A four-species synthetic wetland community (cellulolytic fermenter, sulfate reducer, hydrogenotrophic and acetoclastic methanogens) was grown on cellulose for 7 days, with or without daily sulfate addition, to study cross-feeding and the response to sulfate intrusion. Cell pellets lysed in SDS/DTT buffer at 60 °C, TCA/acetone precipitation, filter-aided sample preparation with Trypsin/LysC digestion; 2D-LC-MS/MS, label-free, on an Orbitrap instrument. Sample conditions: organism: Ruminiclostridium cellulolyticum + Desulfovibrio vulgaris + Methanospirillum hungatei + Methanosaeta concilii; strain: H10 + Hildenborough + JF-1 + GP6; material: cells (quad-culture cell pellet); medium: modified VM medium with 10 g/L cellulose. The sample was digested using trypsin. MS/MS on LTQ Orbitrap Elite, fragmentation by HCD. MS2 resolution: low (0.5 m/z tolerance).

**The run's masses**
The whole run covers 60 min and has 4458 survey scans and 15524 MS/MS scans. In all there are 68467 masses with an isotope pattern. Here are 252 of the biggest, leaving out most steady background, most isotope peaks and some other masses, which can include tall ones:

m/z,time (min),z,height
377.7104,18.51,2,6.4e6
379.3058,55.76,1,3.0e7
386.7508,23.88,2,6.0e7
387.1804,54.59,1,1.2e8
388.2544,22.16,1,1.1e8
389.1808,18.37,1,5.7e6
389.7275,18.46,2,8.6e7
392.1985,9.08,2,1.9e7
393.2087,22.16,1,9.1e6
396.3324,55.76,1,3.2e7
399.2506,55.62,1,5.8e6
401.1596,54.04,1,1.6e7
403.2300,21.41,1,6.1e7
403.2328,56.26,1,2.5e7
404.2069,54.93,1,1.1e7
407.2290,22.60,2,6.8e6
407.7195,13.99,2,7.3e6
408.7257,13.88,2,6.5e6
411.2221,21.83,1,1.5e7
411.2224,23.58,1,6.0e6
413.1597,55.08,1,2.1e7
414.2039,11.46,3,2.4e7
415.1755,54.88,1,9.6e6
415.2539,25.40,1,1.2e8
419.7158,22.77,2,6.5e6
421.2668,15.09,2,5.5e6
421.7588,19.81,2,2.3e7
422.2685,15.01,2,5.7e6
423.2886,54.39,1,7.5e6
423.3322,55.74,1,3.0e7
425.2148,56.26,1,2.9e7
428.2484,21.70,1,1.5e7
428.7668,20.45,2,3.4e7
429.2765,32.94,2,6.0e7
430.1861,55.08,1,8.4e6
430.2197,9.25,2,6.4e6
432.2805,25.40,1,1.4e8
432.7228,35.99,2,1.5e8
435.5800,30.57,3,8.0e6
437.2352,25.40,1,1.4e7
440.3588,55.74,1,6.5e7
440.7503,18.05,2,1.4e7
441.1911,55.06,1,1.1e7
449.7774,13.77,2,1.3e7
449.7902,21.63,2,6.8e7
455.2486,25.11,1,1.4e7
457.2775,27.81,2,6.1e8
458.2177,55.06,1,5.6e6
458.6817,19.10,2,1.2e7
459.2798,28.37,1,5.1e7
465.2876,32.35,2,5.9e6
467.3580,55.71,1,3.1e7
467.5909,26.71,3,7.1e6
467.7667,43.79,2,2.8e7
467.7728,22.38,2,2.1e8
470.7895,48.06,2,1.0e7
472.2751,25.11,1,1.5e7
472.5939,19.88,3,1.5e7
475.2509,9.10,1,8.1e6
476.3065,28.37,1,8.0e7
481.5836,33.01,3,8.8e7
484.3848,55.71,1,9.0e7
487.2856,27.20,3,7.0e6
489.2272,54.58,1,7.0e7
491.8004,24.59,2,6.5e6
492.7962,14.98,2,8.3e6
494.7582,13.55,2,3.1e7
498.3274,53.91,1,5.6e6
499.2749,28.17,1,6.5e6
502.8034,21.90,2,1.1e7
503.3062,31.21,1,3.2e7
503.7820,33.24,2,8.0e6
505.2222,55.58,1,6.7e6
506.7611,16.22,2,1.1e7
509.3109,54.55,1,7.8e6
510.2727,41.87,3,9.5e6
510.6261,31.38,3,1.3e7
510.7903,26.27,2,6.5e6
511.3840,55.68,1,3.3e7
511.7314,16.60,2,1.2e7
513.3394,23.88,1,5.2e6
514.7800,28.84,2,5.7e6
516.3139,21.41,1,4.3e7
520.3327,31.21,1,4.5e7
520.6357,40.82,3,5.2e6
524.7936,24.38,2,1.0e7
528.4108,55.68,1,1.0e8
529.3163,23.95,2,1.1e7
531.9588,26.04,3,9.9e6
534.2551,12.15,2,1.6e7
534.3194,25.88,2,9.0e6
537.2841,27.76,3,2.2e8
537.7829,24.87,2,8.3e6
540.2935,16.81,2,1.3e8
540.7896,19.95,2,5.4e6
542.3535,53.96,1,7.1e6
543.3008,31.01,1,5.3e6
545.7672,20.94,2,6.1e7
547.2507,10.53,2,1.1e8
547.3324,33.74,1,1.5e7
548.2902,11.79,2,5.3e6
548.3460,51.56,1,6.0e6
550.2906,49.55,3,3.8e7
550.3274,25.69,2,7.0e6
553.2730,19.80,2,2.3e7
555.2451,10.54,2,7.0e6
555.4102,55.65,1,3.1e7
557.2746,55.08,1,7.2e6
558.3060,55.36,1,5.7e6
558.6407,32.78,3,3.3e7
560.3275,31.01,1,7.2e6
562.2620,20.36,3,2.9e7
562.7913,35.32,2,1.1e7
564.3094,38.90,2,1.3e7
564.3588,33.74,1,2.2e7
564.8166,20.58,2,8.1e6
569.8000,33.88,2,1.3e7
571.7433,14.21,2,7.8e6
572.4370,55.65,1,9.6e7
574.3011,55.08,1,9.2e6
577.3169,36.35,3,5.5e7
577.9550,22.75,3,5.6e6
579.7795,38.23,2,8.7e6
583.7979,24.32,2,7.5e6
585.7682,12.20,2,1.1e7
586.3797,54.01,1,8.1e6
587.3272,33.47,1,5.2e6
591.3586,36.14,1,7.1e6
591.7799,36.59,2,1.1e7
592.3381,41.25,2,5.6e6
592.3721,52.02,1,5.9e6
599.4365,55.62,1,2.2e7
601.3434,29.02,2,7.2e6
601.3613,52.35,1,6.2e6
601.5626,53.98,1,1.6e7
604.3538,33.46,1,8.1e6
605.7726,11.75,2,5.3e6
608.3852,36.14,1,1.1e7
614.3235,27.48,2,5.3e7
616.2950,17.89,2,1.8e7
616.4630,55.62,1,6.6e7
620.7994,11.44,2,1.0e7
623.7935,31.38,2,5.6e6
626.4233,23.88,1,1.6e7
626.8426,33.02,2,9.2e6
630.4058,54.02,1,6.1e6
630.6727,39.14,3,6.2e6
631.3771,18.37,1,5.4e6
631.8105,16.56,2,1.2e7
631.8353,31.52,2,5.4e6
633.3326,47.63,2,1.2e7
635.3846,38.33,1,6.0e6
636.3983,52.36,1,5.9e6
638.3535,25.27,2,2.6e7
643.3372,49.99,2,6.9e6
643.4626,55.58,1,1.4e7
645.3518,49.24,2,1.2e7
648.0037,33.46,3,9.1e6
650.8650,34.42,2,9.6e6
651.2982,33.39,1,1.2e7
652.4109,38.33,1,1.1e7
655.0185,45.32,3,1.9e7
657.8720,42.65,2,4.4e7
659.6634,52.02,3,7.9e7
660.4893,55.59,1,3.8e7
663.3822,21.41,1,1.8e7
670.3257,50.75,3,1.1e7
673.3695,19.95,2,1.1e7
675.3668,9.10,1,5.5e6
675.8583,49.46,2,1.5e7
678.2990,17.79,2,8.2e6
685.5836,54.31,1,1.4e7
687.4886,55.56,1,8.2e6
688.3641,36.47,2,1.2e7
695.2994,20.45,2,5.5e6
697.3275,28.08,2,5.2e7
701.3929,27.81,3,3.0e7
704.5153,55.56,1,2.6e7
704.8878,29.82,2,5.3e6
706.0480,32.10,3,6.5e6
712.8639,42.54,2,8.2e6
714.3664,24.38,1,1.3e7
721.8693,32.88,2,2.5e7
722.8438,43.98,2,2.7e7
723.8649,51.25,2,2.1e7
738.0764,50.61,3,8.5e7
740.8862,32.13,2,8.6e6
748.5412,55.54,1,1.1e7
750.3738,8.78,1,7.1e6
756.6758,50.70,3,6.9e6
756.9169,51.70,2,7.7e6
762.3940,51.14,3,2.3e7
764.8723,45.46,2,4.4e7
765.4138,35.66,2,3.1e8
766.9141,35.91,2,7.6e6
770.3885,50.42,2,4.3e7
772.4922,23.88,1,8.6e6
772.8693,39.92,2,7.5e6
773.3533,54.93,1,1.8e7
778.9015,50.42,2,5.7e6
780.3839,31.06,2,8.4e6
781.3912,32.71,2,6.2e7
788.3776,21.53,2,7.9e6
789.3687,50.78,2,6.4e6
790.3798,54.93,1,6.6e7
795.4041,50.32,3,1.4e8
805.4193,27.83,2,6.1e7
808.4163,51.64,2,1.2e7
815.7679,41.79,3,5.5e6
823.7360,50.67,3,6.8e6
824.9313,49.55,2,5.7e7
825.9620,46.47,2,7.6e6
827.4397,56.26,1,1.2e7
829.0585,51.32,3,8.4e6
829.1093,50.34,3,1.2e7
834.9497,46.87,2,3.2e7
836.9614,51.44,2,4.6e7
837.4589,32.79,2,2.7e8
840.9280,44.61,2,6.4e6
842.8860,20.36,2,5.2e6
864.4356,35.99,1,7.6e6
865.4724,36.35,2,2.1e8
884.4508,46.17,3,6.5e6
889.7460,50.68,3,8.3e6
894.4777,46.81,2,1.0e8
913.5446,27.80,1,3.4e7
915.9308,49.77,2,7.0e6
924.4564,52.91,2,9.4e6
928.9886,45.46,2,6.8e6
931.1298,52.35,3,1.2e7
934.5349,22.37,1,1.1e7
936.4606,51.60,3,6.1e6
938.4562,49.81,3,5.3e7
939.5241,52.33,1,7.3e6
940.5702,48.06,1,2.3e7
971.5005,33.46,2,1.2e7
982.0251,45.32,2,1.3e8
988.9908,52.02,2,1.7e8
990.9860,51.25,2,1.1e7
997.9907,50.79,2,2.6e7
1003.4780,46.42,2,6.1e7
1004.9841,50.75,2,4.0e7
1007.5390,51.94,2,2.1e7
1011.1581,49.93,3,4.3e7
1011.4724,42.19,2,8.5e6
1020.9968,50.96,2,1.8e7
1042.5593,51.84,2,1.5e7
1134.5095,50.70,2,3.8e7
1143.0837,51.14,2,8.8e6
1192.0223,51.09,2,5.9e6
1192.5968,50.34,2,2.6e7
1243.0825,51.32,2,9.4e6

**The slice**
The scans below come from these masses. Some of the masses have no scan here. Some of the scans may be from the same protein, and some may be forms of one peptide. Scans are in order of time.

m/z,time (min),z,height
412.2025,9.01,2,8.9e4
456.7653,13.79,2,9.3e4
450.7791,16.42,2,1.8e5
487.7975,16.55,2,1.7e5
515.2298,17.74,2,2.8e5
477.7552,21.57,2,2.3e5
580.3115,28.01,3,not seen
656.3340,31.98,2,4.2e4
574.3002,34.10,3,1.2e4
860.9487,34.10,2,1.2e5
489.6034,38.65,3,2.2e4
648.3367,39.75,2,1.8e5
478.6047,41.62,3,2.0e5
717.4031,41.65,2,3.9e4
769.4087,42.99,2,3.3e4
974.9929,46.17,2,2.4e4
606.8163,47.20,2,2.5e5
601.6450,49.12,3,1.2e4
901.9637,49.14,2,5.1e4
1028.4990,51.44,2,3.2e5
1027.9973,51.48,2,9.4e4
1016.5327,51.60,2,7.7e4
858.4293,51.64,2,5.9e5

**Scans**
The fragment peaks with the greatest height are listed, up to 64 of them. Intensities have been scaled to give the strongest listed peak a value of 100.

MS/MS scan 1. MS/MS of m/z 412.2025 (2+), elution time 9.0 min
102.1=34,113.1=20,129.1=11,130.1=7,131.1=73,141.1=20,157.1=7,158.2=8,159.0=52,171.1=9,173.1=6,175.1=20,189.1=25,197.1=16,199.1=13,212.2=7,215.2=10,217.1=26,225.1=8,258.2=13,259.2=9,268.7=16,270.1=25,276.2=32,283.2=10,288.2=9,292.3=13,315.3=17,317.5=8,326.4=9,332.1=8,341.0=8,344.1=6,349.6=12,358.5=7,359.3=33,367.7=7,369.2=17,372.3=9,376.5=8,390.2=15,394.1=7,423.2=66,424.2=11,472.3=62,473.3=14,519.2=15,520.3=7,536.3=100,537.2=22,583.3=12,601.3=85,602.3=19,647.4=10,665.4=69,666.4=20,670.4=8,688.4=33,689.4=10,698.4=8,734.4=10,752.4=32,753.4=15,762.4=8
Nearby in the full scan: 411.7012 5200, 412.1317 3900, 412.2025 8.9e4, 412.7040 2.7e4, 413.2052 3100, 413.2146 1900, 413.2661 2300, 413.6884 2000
Matched peaks: 131.1 [a2]; 141.1 [b2-H2O]; 157.1 [y1-H2O]; 158.2 [y1-NH3]; 159.0 [b2]; 175.1 [y1]; 258.2 [y2-H2O]; 268.7 [y4^2]; 270.1 [b3-H2O]; 276.2 [y2]; 288.2 [b3]; 367.7 [y6-H2O^2]; 423.2 [y3]; 424.2 [y3 isotope]; 519.2 [y4-NH3]; 536.3 [y4]; 537.2 [y4 isotope]; 647.4 [y5-H2O]; 665.4 [y5]; 666.4 [y5 isotope]; 734.4 [y6-H2O]; 752.4 [y6]; 753.4 [y6 isotope]
Possible identities:
- ASEIM[+15.9949]TR (prob. 99%)
Protein: Acetolactate synthase (Ccel_3437, B8I1U0)

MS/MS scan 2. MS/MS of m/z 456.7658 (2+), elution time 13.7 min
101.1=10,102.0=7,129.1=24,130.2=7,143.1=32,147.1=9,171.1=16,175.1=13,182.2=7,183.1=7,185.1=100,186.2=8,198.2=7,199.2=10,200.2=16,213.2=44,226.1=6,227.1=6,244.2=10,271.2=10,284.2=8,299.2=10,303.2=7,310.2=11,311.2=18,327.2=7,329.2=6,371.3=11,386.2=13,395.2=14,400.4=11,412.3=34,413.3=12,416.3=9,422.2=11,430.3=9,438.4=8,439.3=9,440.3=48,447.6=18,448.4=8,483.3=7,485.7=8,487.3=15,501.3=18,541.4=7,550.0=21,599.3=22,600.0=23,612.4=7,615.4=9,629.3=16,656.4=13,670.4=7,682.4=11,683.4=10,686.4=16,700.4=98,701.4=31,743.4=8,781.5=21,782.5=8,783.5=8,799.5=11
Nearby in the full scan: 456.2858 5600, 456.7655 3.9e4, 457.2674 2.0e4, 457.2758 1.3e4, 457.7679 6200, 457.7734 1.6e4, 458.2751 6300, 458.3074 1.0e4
Matched peaks: -
Possible identities: unassigned

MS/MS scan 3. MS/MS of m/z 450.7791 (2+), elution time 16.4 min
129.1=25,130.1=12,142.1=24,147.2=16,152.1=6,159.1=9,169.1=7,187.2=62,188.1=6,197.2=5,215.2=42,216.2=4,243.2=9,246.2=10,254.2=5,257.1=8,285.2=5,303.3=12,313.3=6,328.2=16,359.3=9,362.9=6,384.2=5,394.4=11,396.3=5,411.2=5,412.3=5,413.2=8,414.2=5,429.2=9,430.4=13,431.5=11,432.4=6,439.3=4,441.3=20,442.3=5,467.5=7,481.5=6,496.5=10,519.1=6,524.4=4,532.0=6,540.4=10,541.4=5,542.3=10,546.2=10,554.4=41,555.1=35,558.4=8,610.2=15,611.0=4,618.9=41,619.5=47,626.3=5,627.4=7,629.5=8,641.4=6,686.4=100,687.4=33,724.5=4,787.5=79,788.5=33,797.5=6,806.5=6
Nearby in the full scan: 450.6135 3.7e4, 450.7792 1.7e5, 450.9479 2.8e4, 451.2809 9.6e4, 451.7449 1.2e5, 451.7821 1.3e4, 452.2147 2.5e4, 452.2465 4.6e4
Matched peaks: 129.1 [y1-H2O]; 147.2 [y1]; 187.2 [a2]; 197.2 [b2-H2O]; 215.2 [b2]; 246.2 [y2]; 254.2 [b3-H2O]; 359.3 [y3]; 394.4 [y8^2]; 412.3 [y4-H2O]; 413.2 [y4-NH3]; 430.4 [y4]; 524.4 [b6-H2O]; 540.4 [y5-H2O]; 542.3 [b6]; 558.4 [y5]; 627.4 [a7]; 629.5 [y6]; 686.4 [y7]; 687.4 [y7 isotope]; 787.5 [y8]; 788.5 [y8 isotope]
Possible identities:
- ITGAQALVK (prob. 99%)
Protein: Acetolactate synthase (Ccel_3437, B8I1U0)

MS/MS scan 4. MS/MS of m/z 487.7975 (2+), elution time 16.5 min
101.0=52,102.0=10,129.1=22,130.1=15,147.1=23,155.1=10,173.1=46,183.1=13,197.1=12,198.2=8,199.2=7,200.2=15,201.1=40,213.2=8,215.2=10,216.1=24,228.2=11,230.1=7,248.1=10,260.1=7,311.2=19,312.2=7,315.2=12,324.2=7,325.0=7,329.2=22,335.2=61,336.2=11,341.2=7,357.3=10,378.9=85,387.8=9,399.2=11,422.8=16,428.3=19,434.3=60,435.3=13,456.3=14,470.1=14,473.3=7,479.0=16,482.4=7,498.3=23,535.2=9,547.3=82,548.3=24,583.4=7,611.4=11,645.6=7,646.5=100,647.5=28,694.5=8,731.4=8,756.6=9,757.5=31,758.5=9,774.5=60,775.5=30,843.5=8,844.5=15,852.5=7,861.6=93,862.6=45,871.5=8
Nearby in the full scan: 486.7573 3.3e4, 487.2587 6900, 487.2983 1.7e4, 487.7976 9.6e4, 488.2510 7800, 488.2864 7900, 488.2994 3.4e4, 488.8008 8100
Matched peaks: 129.1 [y1-H2O]; 147.1 [y1]; 173.1 [a2]; 183.1 [b2-H2O]; 201.1 [b2]; 230.1 [y2-H2O]; 248.1 [y2]; 311.2 [b3-H2O]; 324.2 [y6^2]; 329.2 [b3]; 335.2 [y3]; 387.8 [y7^2]; 428.3 [b4]; 434.3 [y4]; 435.3 [y4 isotope]; 479.0 [prec-H2O^2]; 547.3 [y5]; 548.3 [y5 isotope]; 646.5 [y6]; 647.5 [y6 isotope]; 774.5 [y7]; 775.5 [y7 isotope]; 843.5 [y8-H2O]; 844.5 [y8-NH3]; 861.6 [y8]; 862.6 [y8 isotope]
Possible identities:
- LSQVIVSTK (prob. 99%)
Protein: Amino acid adenylation domain protein (Ccel_0979, B8I981)

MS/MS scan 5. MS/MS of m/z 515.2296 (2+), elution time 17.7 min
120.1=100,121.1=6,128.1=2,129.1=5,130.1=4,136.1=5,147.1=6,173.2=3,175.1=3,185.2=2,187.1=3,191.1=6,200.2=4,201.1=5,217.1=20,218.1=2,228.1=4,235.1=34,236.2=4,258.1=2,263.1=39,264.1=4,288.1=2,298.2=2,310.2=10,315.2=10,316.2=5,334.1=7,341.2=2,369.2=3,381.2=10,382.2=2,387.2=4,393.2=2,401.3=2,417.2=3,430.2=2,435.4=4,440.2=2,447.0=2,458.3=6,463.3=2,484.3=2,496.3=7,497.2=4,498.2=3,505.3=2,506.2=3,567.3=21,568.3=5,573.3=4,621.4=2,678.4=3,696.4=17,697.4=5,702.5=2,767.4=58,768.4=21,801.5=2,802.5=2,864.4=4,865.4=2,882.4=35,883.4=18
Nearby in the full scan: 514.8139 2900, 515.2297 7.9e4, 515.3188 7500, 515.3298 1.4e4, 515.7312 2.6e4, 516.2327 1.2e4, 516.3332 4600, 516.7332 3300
Matched peaks: 129.1 [y1-H2O]; 136.1 [Y immonium]; 147.1 [y1]; 235.1 [a2]; 263.1 [b2]; 310.2 [y2]; 334.1 [b3]; 381.2 [y3]; 382.2 [y3 isotope]; 496.3 [y4]; 567.3 [y5]; 568.3 [y5 isotope]; 678.4 [y6-H2O]; 696.4 [y6]; 697.4 [y6 isotope]; 767.4 [y7]; 768.4 [y7 isotope]; 864.4 [y8-H2O]; 882.4 [y8]
Possible identities:
- FDAEADAYK (prob. 99%)
Protein: Uncharacterized protein (DVU_1434, Q72C50, Nitratidesulfovibrio vulgaris)

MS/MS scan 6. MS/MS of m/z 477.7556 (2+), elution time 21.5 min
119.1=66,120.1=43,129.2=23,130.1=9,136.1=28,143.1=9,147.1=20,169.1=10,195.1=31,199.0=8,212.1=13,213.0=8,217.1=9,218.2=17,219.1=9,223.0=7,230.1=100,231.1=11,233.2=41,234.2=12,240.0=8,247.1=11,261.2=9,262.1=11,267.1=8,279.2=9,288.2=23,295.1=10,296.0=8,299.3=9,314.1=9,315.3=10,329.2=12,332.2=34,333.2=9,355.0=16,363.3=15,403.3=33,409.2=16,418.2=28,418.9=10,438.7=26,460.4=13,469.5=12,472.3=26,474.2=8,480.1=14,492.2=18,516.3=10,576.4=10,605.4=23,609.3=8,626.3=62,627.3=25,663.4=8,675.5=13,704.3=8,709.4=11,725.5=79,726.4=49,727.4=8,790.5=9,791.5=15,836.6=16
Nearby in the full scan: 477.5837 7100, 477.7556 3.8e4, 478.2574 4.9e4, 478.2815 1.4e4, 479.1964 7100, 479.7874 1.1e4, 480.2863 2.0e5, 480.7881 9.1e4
Matched peaks: 120.1 [F immonium]; 147.1 [y1]; 212.1 [b2-H2O]; 218.2 [y2]; 230.1 [b2]; 329.2 [b3]; 332.2 [y3]; 363.3 [y6^2]; 605.4 [b5-H2O]; 609.3 [y5-NH3]; 626.3 [y5]; 627.3 [y5 isotope]; 725.5 [y6]; 726.4 [y6 isotope]; 790.5 [b7-H2O]
Possible identities:
- TQVFFNAK (prob. 99%)
Protein: Deoxyguanosinetriphosphate triphosphohydrolase (Ccel_1804, B8I311)

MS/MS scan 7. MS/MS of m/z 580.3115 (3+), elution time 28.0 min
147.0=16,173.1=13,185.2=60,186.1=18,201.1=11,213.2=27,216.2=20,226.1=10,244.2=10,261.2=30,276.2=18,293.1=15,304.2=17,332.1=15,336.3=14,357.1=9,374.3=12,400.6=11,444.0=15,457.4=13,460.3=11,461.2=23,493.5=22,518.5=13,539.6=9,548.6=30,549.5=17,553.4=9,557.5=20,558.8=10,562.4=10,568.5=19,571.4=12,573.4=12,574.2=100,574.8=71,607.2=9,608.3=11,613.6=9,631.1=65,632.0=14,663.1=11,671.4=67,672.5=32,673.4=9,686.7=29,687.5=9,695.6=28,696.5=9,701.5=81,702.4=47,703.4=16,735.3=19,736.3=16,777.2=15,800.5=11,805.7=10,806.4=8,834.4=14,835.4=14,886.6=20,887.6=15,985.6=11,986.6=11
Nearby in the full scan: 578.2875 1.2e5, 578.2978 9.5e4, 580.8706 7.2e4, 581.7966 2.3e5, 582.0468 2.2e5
Matched peaks: 147.0 [y1]; 244.2 [y2-NH3]; 261.2 [y2]; 332.1 [b3-NH3]; 336.3 [y6^2]; 374.3 [y3]; 400.6 [y7^2]; 444.0 [y8^2]; 460.3 [b4-H2O]; 461.2 [b8-H2O^2 or b4-NH3]; 493.5 [y9^2]; 557.5 [y10^2]; 574.2 [prec-H2O^3]; 607.2 [b5-H2O]; 608.3 [b5-NH3]; 631.1 [y11^2]; 671.4 [y6]; 672.5 [y6 isotope]; 695.6 [y12^2]; 735.3 [b6-H2O]; 777.2 [y13^2]; 805.7 [y14^2]; 834.4 [b7-H2O]; 886.6 [y8]; 887.6 [y8 isotope]; 985.6 [y9]
Possible identities:
- QGYEFQVSKPTVINK picked at isotope +1 (prob. 99%)
Protein: Large ribosomal subunit assembly factor BipA (bipA, B8I1Z9)

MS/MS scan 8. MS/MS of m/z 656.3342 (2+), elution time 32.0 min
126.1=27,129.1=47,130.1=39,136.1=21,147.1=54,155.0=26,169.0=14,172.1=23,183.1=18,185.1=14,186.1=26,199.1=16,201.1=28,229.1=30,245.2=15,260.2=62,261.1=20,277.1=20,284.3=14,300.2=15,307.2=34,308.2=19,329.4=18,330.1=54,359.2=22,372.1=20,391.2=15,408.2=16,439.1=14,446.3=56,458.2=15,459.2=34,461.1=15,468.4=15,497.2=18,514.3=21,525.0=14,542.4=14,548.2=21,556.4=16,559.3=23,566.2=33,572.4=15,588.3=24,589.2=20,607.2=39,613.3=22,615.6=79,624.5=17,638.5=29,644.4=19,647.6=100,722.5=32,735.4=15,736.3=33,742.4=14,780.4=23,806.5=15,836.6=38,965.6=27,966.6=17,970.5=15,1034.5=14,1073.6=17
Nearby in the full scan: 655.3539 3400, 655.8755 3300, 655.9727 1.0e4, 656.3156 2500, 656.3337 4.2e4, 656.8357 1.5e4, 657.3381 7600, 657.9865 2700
Matched peaks: 129.1 [y1-H2O]; 136.1 [Y immonium]; 147.1 [y1]; 172.1 [a2]; 183.1 [b2-NH3]; 260.2 [y2]; 330.1 [b3-NH3]; 359.2 [y3]; 446.3 [y4]; 458.2 [b4-H2O]; 459.2 [b4-NH3]; 542.4 [y5-NH3]; 559.3 [y5]; 647.6 [prec-H2O^2]; 722.5 [y6]; 736.3 [b6-NH3]; 836.6 [y7]; 965.6 [y8]; 966.6 [y8 isotope]; 1034.5 [b9-H2O]
Possible identities:
- QAM[+15.9949]ENYLSVIK (prob. 99%)
Protein: Pyruvate carboxyltransferase (Ccel_2177, B8I486)

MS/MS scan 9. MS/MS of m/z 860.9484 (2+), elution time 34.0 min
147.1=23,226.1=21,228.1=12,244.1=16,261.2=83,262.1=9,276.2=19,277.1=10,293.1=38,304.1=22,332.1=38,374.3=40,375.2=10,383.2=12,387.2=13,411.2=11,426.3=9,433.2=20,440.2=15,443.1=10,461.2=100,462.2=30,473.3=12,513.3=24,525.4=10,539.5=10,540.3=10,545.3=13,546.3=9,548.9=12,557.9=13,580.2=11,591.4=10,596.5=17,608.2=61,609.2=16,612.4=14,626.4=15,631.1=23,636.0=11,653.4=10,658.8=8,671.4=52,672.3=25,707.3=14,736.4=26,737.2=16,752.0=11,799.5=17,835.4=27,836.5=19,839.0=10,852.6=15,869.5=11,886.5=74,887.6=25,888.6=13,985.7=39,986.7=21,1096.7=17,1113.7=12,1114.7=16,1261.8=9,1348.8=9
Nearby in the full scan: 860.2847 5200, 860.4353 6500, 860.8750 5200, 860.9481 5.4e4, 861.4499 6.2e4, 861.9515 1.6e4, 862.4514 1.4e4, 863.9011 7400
Matched peaks: 147.1 [y1]; 244.1 [y2-NH3]; 261.2 [y2]; 304.1 [a3]; 332.1 [b3]; 374.3 [y3]; 375.2 [y3 isotope]; 433.2 [a4]; 443.1 [b4-H2O]; 461.2 [b4]; 462.2 [b4 isotope]; 473.3 [y4]; 580.2 [a5]; 608.2 [b5]; 609.2 [b5 isotope]; 631.1 [y11^2]; 653.4 [y6-H2O]; 671.4 [y6]; 672.3 [y6 isotope]; 736.4 [b6]; 737.2 [b6 isotope]; 799.5 [y7]; 835.4 [b7]; 869.5 [y8-NH3]; 886.5 [y8]; 887.6 [y8 isotope]; 985.7 [y9]; 986.7 [y9 isotope]; 1096.7 [y10-NH3]; 1113.7 [y10]
Possible identities:
- [-17.0265]-QGYEFQVSKPTVINK (prob. 99%)
Protein: Large ribosomal subunit assembly factor BipA (bipA, B8I1Z9)

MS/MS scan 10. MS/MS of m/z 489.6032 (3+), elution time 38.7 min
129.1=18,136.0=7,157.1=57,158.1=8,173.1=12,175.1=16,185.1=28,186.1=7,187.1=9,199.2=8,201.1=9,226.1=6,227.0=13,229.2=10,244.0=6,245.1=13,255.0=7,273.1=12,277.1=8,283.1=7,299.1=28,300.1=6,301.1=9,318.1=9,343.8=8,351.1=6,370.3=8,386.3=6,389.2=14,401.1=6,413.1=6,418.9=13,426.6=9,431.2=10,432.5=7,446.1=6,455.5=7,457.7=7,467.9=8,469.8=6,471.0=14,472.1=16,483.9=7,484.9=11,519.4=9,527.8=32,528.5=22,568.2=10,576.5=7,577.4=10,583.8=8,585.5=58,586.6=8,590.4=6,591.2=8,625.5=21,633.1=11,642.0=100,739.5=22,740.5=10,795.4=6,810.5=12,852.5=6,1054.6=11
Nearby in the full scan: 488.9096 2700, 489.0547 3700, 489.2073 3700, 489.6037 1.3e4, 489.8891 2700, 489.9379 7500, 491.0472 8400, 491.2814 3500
Matched peaks: 157.1 [a2 or y1-H2O]; 175.1 [y1]; 185.1 [b2]; 370.3 [y6^2]; 389.2 [y3]; 527.8 [y9^2]; 576.5 [y10-H2O^2]; 585.5 [y10^2]; 625.5 [y5]; 642.0 [y11^2]; 739.5 [y6]; 740.5 [y6 isotope]; 852.5 [y7]; 1054.6 [y9]
Possible identities:
- ALLDSDINHVLTR (prob. 99%)
Protein: Acetolactate synthase (Ccel_3437, B8I1U0)

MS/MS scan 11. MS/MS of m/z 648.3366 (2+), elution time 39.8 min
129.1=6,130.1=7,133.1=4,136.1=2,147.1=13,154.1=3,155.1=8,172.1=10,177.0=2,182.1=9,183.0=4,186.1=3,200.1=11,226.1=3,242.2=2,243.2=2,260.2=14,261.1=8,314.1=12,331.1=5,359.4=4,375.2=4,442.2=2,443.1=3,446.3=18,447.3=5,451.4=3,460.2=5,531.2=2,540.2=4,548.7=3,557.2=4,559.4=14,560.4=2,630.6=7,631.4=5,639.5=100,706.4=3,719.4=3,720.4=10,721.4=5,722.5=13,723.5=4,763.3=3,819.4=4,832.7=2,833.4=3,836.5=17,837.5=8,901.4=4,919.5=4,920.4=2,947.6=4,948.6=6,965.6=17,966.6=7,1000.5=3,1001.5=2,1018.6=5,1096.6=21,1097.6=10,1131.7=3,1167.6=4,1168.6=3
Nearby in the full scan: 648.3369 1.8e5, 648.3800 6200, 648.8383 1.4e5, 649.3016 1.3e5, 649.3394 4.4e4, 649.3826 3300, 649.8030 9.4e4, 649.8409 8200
Against scan 8, the neutral mass is about 16.00 Da lighter. Recurring here: that scan's y1, y2, y3, y4, y5, y6, y7 and y8.
Matched peaks: 129.1 [y1-H2O]; 130.1 [y1-NH3]; 136.1 [Y immonium]; 147.1 [y1]; 172.1 [a2]; 182.1 [b2-H2O]; 200.1 [b2]; 242.2 [y2-H2O]; 243.2 [y2-NH3]; 260.2 [y2]; 314.1 [b3-NH3]; 331.1 [b3]; 359.4 [y3]; 442.2 [b4-H2O]; 443.1 [b4-NH3]; 446.3 [y4]; 447.3 [y4 isotope]; 460.2 [b4]; 557.2 [b5-NH3]; 559.4 [y5]; 560.4 [y5 isotope]; 639.5 [prec-H2O^2]; 719.4 [b6-H2O]; 720.4 [b6-NH3]; 721.4 [b6-NH3 isotope]; 722.5 [y6]; 723.5 [y6 isotope]; 819.4 [y7-NH3]; 833.4 [b7-NH3]; 836.5 [y7]; 837.5 [y7 isotope]; 919.5 [b8-H2O]; 947.6 [y8-H2O]; 948.6 [y8-NH3]; 965.6 [y8]; 966.6 [y8 isotope]; 1018.6 [b9-H2O]; 1096.6 [y9]; 1097.6 [y9 isotope]; 1131.7 [b10-H2O]; 1167.6 [y10]; 1168.6 [y10 isotope]
Possible identities:
- QAMENYLSVIK (prob. 99%)
Protein: Pyruvate carboxyltransferase (Ccel_2177, B8I486)

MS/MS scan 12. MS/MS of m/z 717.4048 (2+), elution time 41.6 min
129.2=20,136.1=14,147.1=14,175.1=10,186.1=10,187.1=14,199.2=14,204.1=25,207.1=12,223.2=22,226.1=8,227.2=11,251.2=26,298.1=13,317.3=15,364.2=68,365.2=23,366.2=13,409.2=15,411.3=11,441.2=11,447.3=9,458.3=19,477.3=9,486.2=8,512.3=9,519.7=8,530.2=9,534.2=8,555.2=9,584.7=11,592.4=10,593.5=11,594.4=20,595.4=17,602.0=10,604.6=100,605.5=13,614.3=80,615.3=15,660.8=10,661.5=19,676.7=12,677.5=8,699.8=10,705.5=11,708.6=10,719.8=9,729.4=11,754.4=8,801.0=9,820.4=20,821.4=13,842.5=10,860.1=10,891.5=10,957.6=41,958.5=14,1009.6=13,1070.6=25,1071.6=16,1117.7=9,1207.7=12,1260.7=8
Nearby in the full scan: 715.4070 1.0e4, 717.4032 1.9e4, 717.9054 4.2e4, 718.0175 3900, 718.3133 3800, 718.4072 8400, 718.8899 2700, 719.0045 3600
Matched peaks: 129.2 [y1-H2O]; 147.1 [y1]; 186.1 [y2-H2O]; 187.1 [y2-NH3]; 199.2 [a2]; 204.1 [y2]; 227.2 [b2]; 317.3 [y3]; 364.2 [b3]; 365.2 [b3 isotope]; 477.3 [b4]; 592.4 [b5]; 604.6 [y11^2]; 614.3 [y6]; 615.3 [y6 isotope]; 705.5 [b6]; 708.6 [prec-H2O^2]; 729.4 [y7]; 820.4 [b7]; 821.4 [b7 isotope]; 842.5 [y8]; 957.6 [y9]; 958.5 [y9 isotope]; 1070.6 [y10]; 1071.6 [y10 isotope]; 1117.7 [b10]; 1207.7 [y11]
Possible identities:
- IIHIDIDPAEIGK (prob. 99%)
Protein: Acetolactate synthase (Ccel_3437, B8I1U0)

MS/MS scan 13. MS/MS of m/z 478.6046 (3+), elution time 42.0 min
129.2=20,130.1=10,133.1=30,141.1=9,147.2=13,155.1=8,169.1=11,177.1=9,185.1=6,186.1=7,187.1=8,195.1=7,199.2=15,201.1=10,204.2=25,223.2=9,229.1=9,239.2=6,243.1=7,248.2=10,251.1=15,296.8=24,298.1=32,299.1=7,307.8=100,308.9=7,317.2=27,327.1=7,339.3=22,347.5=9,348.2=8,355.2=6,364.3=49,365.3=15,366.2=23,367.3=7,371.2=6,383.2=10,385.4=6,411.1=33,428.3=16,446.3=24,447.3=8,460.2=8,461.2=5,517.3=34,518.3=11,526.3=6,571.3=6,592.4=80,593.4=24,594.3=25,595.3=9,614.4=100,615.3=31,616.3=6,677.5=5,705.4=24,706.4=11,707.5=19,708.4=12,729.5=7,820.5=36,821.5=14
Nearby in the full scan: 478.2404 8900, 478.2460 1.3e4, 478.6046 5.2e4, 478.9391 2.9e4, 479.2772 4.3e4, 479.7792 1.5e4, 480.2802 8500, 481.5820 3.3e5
The same neutral mass as scan 12, in a different charge state and at about the same time. The peaks in common include scan 12's b5, b6, b7, y1, y2, y3, y6 and y7.
Matched peaks: 129.2 [y1-H2O]; 147.2 [y1]; 186.1 [y2-H2O]; 187.1 [y2-NH3]; 199.2 [a2]; 204.2 [y2]; 239.2 [b4^2]; 296.8 [b5^2]; 307.8 [y6^2]; 317.2 [y3]; 364.3 [b3]; 411.1 [b7^2]; 428.3 [y4-H2O]; 446.3 [y4]; 447.3 [y4 isotope]; 517.3 [y5]; 518.3 [y5 isotope]; 592.4 [b5]; 593.4 [b5 isotope]; 614.4 [y6]; 615.3 [y6 isotope]; 705.4 [b6]; 706.4 [b6 isotope]; 729.5 [y7]; 820.5 [b7]; 821.5 [b7 isotope]
Possible identities:
- IIHIDIDPAEIGK (prob. 99%)
Protein: Acetolactate synthase (Ccel_3437, B8I1U0)

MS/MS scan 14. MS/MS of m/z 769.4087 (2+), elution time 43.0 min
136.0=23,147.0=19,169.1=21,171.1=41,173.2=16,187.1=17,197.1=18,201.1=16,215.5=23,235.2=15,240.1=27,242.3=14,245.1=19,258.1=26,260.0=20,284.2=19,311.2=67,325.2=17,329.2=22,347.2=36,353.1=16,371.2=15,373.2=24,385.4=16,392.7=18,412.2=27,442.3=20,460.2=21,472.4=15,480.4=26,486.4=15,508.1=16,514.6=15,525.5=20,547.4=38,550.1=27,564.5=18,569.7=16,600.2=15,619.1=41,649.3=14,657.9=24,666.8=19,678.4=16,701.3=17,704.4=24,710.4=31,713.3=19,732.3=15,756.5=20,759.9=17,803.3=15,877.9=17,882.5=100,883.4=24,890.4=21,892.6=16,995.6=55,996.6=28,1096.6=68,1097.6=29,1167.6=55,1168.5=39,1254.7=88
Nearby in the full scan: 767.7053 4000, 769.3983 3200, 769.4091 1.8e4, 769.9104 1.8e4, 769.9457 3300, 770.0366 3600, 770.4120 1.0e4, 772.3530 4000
Matched peaks: 136.0 [Y immonium]; 147.0 [y1]; 171.1 [b2]; 284.2 [b3]; 329.2 [y3-H2O]; 347.2 [y3]; 371.2 [b4]; 460.2 [y4]; 525.5 [b6-H2O]; 547.4 [y5]; 710.4 [y6]; 713.3 [b8 or y14^2]; 882.5 [y8]; 883.4 [y8 isotope]; 995.6 [y9]; 996.6 [y9 isotope]; 1096.6 [y10]; 1097.6 [y10 isotope]; 1167.6 [y11]; 1168.5 [y11 isotope]; 1254.7 [y12]
Possible identities:
- IGLSATLGDYSLAEK (prob. 99%)
Protein: DEAD/DEAH box helicase domain protein (Ccel_0964, B8I966)

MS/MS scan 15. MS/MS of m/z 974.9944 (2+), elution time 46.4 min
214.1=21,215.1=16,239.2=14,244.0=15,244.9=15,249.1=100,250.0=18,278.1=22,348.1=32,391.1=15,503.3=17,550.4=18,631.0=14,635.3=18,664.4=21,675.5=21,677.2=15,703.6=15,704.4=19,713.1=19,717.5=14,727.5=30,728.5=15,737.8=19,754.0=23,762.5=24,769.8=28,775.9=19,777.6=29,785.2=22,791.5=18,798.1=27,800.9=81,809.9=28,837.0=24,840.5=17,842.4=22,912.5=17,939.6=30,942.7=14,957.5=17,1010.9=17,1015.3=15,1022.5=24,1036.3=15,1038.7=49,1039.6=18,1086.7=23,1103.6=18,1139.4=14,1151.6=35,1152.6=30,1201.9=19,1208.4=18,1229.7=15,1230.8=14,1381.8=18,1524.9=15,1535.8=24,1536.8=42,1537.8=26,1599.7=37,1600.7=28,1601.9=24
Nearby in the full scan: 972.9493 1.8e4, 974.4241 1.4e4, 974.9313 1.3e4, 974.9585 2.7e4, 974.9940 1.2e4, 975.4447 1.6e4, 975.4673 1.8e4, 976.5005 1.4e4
Matched peaks: 278.1 [y2]; 798.1 [y8]; 840.5 [b8]; 939.6 [b9]; 1038.7 [b10]; 1039.6 [b10 isotope]; 1151.6 [b11]; 1152.6 [b11 isotope]; 1208.4 [y12]; 1524.9 [b16]
Possible identities:
- IGRPESTVVVIGGDGSFQM (prob. 55%)
Protein: Acetolactate synthase (Ccel_3437, B8I1U0), if the peptide is right

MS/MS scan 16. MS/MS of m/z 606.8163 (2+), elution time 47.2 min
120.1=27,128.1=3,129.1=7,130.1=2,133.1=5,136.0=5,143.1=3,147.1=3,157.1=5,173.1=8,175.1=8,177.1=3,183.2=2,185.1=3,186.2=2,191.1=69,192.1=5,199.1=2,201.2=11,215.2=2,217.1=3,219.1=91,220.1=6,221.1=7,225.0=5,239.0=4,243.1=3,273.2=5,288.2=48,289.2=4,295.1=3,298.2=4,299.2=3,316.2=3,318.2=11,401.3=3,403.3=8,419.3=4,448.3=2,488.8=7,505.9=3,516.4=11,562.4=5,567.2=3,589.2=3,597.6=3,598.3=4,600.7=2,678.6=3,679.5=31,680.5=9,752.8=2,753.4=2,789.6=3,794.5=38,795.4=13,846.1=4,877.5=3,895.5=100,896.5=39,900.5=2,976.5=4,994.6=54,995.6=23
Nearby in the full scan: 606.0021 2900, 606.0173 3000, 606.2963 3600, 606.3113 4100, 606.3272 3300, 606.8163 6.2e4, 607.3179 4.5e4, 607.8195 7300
Matched peaks: 120.1 [F immonium]; 136.0 [Y immonium]; 157.1 [y1-H2O]; 175.1 [y1]; 191.1 [a2]; 201.2 [b2-H2O]; 219.1 [b2]; 288.2 [y2]; 318.2 [b3]; 401.3 [b4-H2O]; 403.3 [y3]; 419.3 [b4]; 448.3 [y7^2]; 516.4 [y4]; 679.5 [y5]; 680.5 [y5 isotope]; 794.5 [y6]; 795.4 [y6 isotope]; 877.5 [y7-H2O]; 895.5 [y7]; 896.5 [y7 isotope]; 976.5 [y8-H2O]; 994.6 [y8]; 995.6 [y8 isotope]
Possible identities:
- AFVTDYLDIR (prob. 99%)
Protein: DEAD/DEAH box helicase domain protein (Ccel_0964, B8I966)

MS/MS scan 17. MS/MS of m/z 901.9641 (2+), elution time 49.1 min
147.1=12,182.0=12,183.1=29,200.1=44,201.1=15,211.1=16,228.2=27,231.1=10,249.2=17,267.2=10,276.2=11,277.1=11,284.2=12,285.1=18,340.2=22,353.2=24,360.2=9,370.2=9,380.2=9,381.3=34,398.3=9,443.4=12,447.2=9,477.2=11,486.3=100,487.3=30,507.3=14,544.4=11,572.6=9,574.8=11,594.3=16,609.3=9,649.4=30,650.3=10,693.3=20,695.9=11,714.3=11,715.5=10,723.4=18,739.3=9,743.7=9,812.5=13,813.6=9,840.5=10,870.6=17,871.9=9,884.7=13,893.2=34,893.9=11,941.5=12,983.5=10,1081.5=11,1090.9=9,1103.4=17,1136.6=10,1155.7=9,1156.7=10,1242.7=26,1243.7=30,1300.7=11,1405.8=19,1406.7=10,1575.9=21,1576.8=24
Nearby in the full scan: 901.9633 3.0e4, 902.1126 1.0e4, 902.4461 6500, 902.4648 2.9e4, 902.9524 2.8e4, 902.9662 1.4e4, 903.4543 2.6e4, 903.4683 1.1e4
Matched peaks: 147.1 [y1]; 200.1 [a2]; 211.1 [b2-NH3]; 228.2 [b2]; 267.2 [b3-H2O]; 276.2 [y2]; 285.1 [b3]; 370.2 [a4]; 380.2 [b4-H2O]; 381.3 [b4-NH3]; 398.3 [b4]; 486.3 [y4]; 487.3 [y4 isotope]; 544.4 [b5-NH3]; 649.4 [y5]; 650.3 [y5 isotope]; 812.5 [y6]; 893.2 [prec-H2O^2]; 941.5 [y7]; 1136.6 [b10-H2O]; 1155.7 [y9]; 1242.7 [y10]; 1300.7 [b11-NH3]; 1405.8 [y11]; 1406.7 [y11 isotope]; 1575.9 [y13]; 1576.8 [y13 isotope]
Possible identities:
- QVGLYSTLEYYPLEK (prob. 99%)
Protein: Ig domain protein group 2 domain protein (Ccel_2642, B8I6X4)

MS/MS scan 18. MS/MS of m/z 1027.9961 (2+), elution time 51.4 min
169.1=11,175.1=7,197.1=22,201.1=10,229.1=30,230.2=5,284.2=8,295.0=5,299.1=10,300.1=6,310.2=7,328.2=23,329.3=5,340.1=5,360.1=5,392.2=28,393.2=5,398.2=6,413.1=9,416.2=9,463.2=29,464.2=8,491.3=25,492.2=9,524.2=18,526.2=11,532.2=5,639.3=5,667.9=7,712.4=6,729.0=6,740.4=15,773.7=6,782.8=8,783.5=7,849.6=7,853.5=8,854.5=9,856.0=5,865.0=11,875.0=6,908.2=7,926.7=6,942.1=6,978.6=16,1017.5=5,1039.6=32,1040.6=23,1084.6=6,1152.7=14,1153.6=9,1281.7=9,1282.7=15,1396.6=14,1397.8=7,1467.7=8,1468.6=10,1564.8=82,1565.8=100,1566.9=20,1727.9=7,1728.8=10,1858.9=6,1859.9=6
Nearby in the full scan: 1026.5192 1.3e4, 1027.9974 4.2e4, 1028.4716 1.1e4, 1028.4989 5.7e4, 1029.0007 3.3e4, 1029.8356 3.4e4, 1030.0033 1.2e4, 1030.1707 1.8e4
Matched peaks: 169.1 [a2]; 175.1 [y1]; 197.1 [b2]; 310.2 [b3-H2O]; 328.2 [b3]; 463.2 [a4]; 491.3 [b4]; 492.2 [b4 isotope]; 524.2 [y4]; 639.3 [y5]; 740.4 [y6]; 782.8 [y13^2]; 853.5 [y7]; 978.6 [y16^2]; 1039.6 [y8]; 1040.6 [y8 isotope]; 1152.7 [y9]; 1153.6 [y9 isotope]; 1281.7 [y10]; 1396.6 [y11]; 1397.8 [y11 isotope]; 1467.7 [y12]; 1564.8 [y13]; 1565.8 [y13 isotope]; 1727.9 [y14]; 1858.9 [y15]; 1859.9 [y15 isotope]
Possible identities:
- VPMYPADEIWITDTTFR (prob. 99%)
Protein: Pyruvate carboxyltransferase (Ccel_2177, B8I486)

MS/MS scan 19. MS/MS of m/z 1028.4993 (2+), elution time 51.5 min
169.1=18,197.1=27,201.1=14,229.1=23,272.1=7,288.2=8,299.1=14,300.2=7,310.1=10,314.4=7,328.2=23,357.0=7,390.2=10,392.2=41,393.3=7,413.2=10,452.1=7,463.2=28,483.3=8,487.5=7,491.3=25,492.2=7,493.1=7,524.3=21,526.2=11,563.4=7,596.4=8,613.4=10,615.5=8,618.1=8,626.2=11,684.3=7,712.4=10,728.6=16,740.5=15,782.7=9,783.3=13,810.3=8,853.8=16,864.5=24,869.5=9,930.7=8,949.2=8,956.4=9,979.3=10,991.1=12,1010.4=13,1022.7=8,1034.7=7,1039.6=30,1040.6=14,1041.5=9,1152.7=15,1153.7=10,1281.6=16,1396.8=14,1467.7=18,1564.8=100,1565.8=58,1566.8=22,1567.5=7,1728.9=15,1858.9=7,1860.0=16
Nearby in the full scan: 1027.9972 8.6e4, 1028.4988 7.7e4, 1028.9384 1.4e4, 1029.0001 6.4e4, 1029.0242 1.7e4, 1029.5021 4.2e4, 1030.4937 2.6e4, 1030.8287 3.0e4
Matched peaks: 169.1 [a2]; 197.1 [b2]; 310.1 [b3-H2O]; 328.2 [b3]; 463.2 [a4]; 491.3 [b4]; 492.2 [b4 isotope]; 524.3 [y4]; 740.5 [y6]; 783.3 [y13^2]; 864.5 [y14^2]; 1022.7 [y8-NH3]; 1039.6 [y8]; 1040.6 [y8 isotope]; 1152.7 [y9]; 1153.7 [y9 isotope]; 1281.6 [y10]; 1396.8 [y11]; 1467.7 [y12]; 1564.8 [y13]; 1565.8 [y13 isotope]; 1858.9 [y15]
Possible identities:
- VPMYPADEIWITDTTFR picked at isotope +1 (prob. 99%)
Protein: Pyruvate carboxyltransferase (Ccel_2177, B8I486)

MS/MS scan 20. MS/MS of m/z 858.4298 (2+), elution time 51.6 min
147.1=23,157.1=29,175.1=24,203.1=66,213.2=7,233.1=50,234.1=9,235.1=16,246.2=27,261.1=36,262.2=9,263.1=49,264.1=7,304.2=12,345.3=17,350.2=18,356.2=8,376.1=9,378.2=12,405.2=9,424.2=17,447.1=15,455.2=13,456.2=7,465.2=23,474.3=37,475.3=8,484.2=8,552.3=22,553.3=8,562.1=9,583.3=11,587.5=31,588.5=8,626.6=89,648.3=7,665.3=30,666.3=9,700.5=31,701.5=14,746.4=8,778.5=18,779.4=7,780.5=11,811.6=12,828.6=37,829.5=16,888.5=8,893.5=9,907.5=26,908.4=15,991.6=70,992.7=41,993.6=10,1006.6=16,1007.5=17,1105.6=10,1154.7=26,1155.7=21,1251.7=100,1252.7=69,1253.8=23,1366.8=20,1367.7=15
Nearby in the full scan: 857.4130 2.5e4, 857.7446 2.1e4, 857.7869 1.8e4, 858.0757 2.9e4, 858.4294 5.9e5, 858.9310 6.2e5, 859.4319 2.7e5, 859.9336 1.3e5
Matched peaks: 147.1 [y1]; 175.1 [a2]; 203.1 [b2]; 246.2 [y2]; 345.3 [y3]; 350.2 [b3]; 447.1 [b4-H2O]; 465.2 [b4]; 474.3 [y4]; 475.3 [y4 isotope]; 562.1 [b5]; 587.5 [y5]; 588.5 [y5 isotope]; 626.6 [y10^2]; 700.5 [y6]; 701.5 [y6 isotope]; 811.6 [y7-NH3]; 828.6 [y7]; 829.5 [y7 isotope]; 888.5 [b7]; 991.6 [y8]; 992.7 [y8 isotope]; 1154.7 [y9]; 1155.7 [y9 isotope]; 1251.7 [y10]; 1252.7 [y10 isotope]; 1366.8 [y11]; 1367.7 [y11 isotope]
Possible identities:
- SDFDPYYQLIEVVK (prob. 99%)
Protein: AAA ATPase central domain protein (Ccel_1499, B8I225)

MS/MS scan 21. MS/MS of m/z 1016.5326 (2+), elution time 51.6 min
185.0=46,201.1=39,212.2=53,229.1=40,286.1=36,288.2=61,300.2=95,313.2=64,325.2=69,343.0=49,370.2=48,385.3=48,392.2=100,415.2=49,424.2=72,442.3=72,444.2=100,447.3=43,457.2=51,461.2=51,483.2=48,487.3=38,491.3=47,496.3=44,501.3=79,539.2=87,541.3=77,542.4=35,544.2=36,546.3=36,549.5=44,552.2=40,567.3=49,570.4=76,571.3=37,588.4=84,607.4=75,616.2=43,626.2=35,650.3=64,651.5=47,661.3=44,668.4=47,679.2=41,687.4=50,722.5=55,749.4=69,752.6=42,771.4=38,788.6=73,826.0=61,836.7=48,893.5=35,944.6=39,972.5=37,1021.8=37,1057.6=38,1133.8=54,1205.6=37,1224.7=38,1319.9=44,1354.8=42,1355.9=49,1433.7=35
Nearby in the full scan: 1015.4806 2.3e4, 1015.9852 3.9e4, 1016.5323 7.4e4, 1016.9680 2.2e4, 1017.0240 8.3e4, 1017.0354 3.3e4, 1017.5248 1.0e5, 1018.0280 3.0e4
Matched peaks: 185.0 [b2]; 300.2 [b3]; 607.4 [y5]; 722.5 [y6]; 1133.8 [y10]; 1319.9 [y12]; 1433.7 [y13]
Possible identities:
- LADLDANGEINAIDFSLLK (prob. 90%)
Protein: cellulase (Ccel_1241, B8I0M2)

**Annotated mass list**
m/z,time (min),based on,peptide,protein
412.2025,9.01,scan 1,ASEIM[+15.9949]TR,Acetolactate synthase (B8I1U0)
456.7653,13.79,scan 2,unknown,-
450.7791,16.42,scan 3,ITGAQALVK,Acetolactate synthase (B8I1U0)
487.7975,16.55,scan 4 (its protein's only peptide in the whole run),LSQVIVSTK,Amino acid adenylation domain protein (B8I981) (rests on one peptide)
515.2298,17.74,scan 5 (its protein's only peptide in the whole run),FDAEADAYK,Uncharacterized protein (Q72C50) (rests on one peptide)
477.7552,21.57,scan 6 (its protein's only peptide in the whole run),TQVFFNAK,Deoxyguanosinetriphosphate triphosphohydrolase (B8I311) (rests on one peptide)
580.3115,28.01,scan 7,QGYEFQVSKPTVINK picked at isotope +1,bipA
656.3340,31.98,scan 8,QAM[+15.9949]ENYLSVIK,Pyruvate carboxyltransferase (B8I486)
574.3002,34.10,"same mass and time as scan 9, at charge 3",[-17.0265]-QGYEFQVSKPTVINK,bipA
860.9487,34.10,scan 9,[-17.0265]-QGYEFQVSKPTVINK,bipA
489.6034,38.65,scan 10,ALLDSDINHVLTR,Acetolactate synthase (B8I1U0)
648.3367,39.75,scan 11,QAMENYLSVIK,Pyruvate carboxyltransferase (B8I486)
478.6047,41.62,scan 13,IIHIDIDPAEIGK,Acetolactate synthase (B8I1U0)
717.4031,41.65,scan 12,IIHIDIDPAEIGK,Acetolactate synthase (B8I1U0)
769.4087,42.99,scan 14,IGLSATLGDYSLAEK,DEAD/DEAH box helicase domain protein (B8I966)
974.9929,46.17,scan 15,IGRPESTVVVIGGDGSFQM (uncertain),"Acetolactate synthase (B8I1U0), if the peptide is right"
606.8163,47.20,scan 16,AFVTDYLDIR,DEAD/DEAH box helicase domain protein (B8I966)
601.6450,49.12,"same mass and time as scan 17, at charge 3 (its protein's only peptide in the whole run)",QVGLYSTLEYYPLEK,Ig domain protein group 2 domain protein (B8I6X4) (rests on one peptide)
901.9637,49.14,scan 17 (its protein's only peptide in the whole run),QVGLYSTLEYYPLEK,Ig domain protein group 2 domain protein (B8I6X4) (rests on one peptide)
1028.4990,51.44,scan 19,VPMYPADEIWITDTTFR picked at isotope +1,Pyruvate carboxyltransferase (B8I486)
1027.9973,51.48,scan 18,VPMYPADEIWITDTTFR,Pyruvate carboxyltransferase (B8I486)
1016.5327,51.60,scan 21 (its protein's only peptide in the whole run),LADLDANGEINAIDFSLLK,cellulase (B8I0M2) (rests on one peptide)
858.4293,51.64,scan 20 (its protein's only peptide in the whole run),SDFDPYYQLIEVVK,AAA ATPase central domain protein (B8I225) (rests on one peptide)

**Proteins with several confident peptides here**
- Scans 1, 3, 10, 12 and 13: 4 peptides of Acetolactate synthase (Ccel_3437, B8I1U0). These scans cover residues 3-11, 35-47, 218-224 and 296-308 of its 542 residues. Scan 15 may belong here too.
- Scans 8, 11, 18 and 19: 2 peptides of Pyruvate carboxyltransferase (Ccel_2177, B8I486). These scans cover residues 48-64 and 167-177 of its 457 residues.
- Scans 14 and 16: 2 peptides of DEAD/DEAH box helicase domain protein (Ccel_0964, B8I966). These scans cover residues 190-204 and 722-731 of its 741 residues.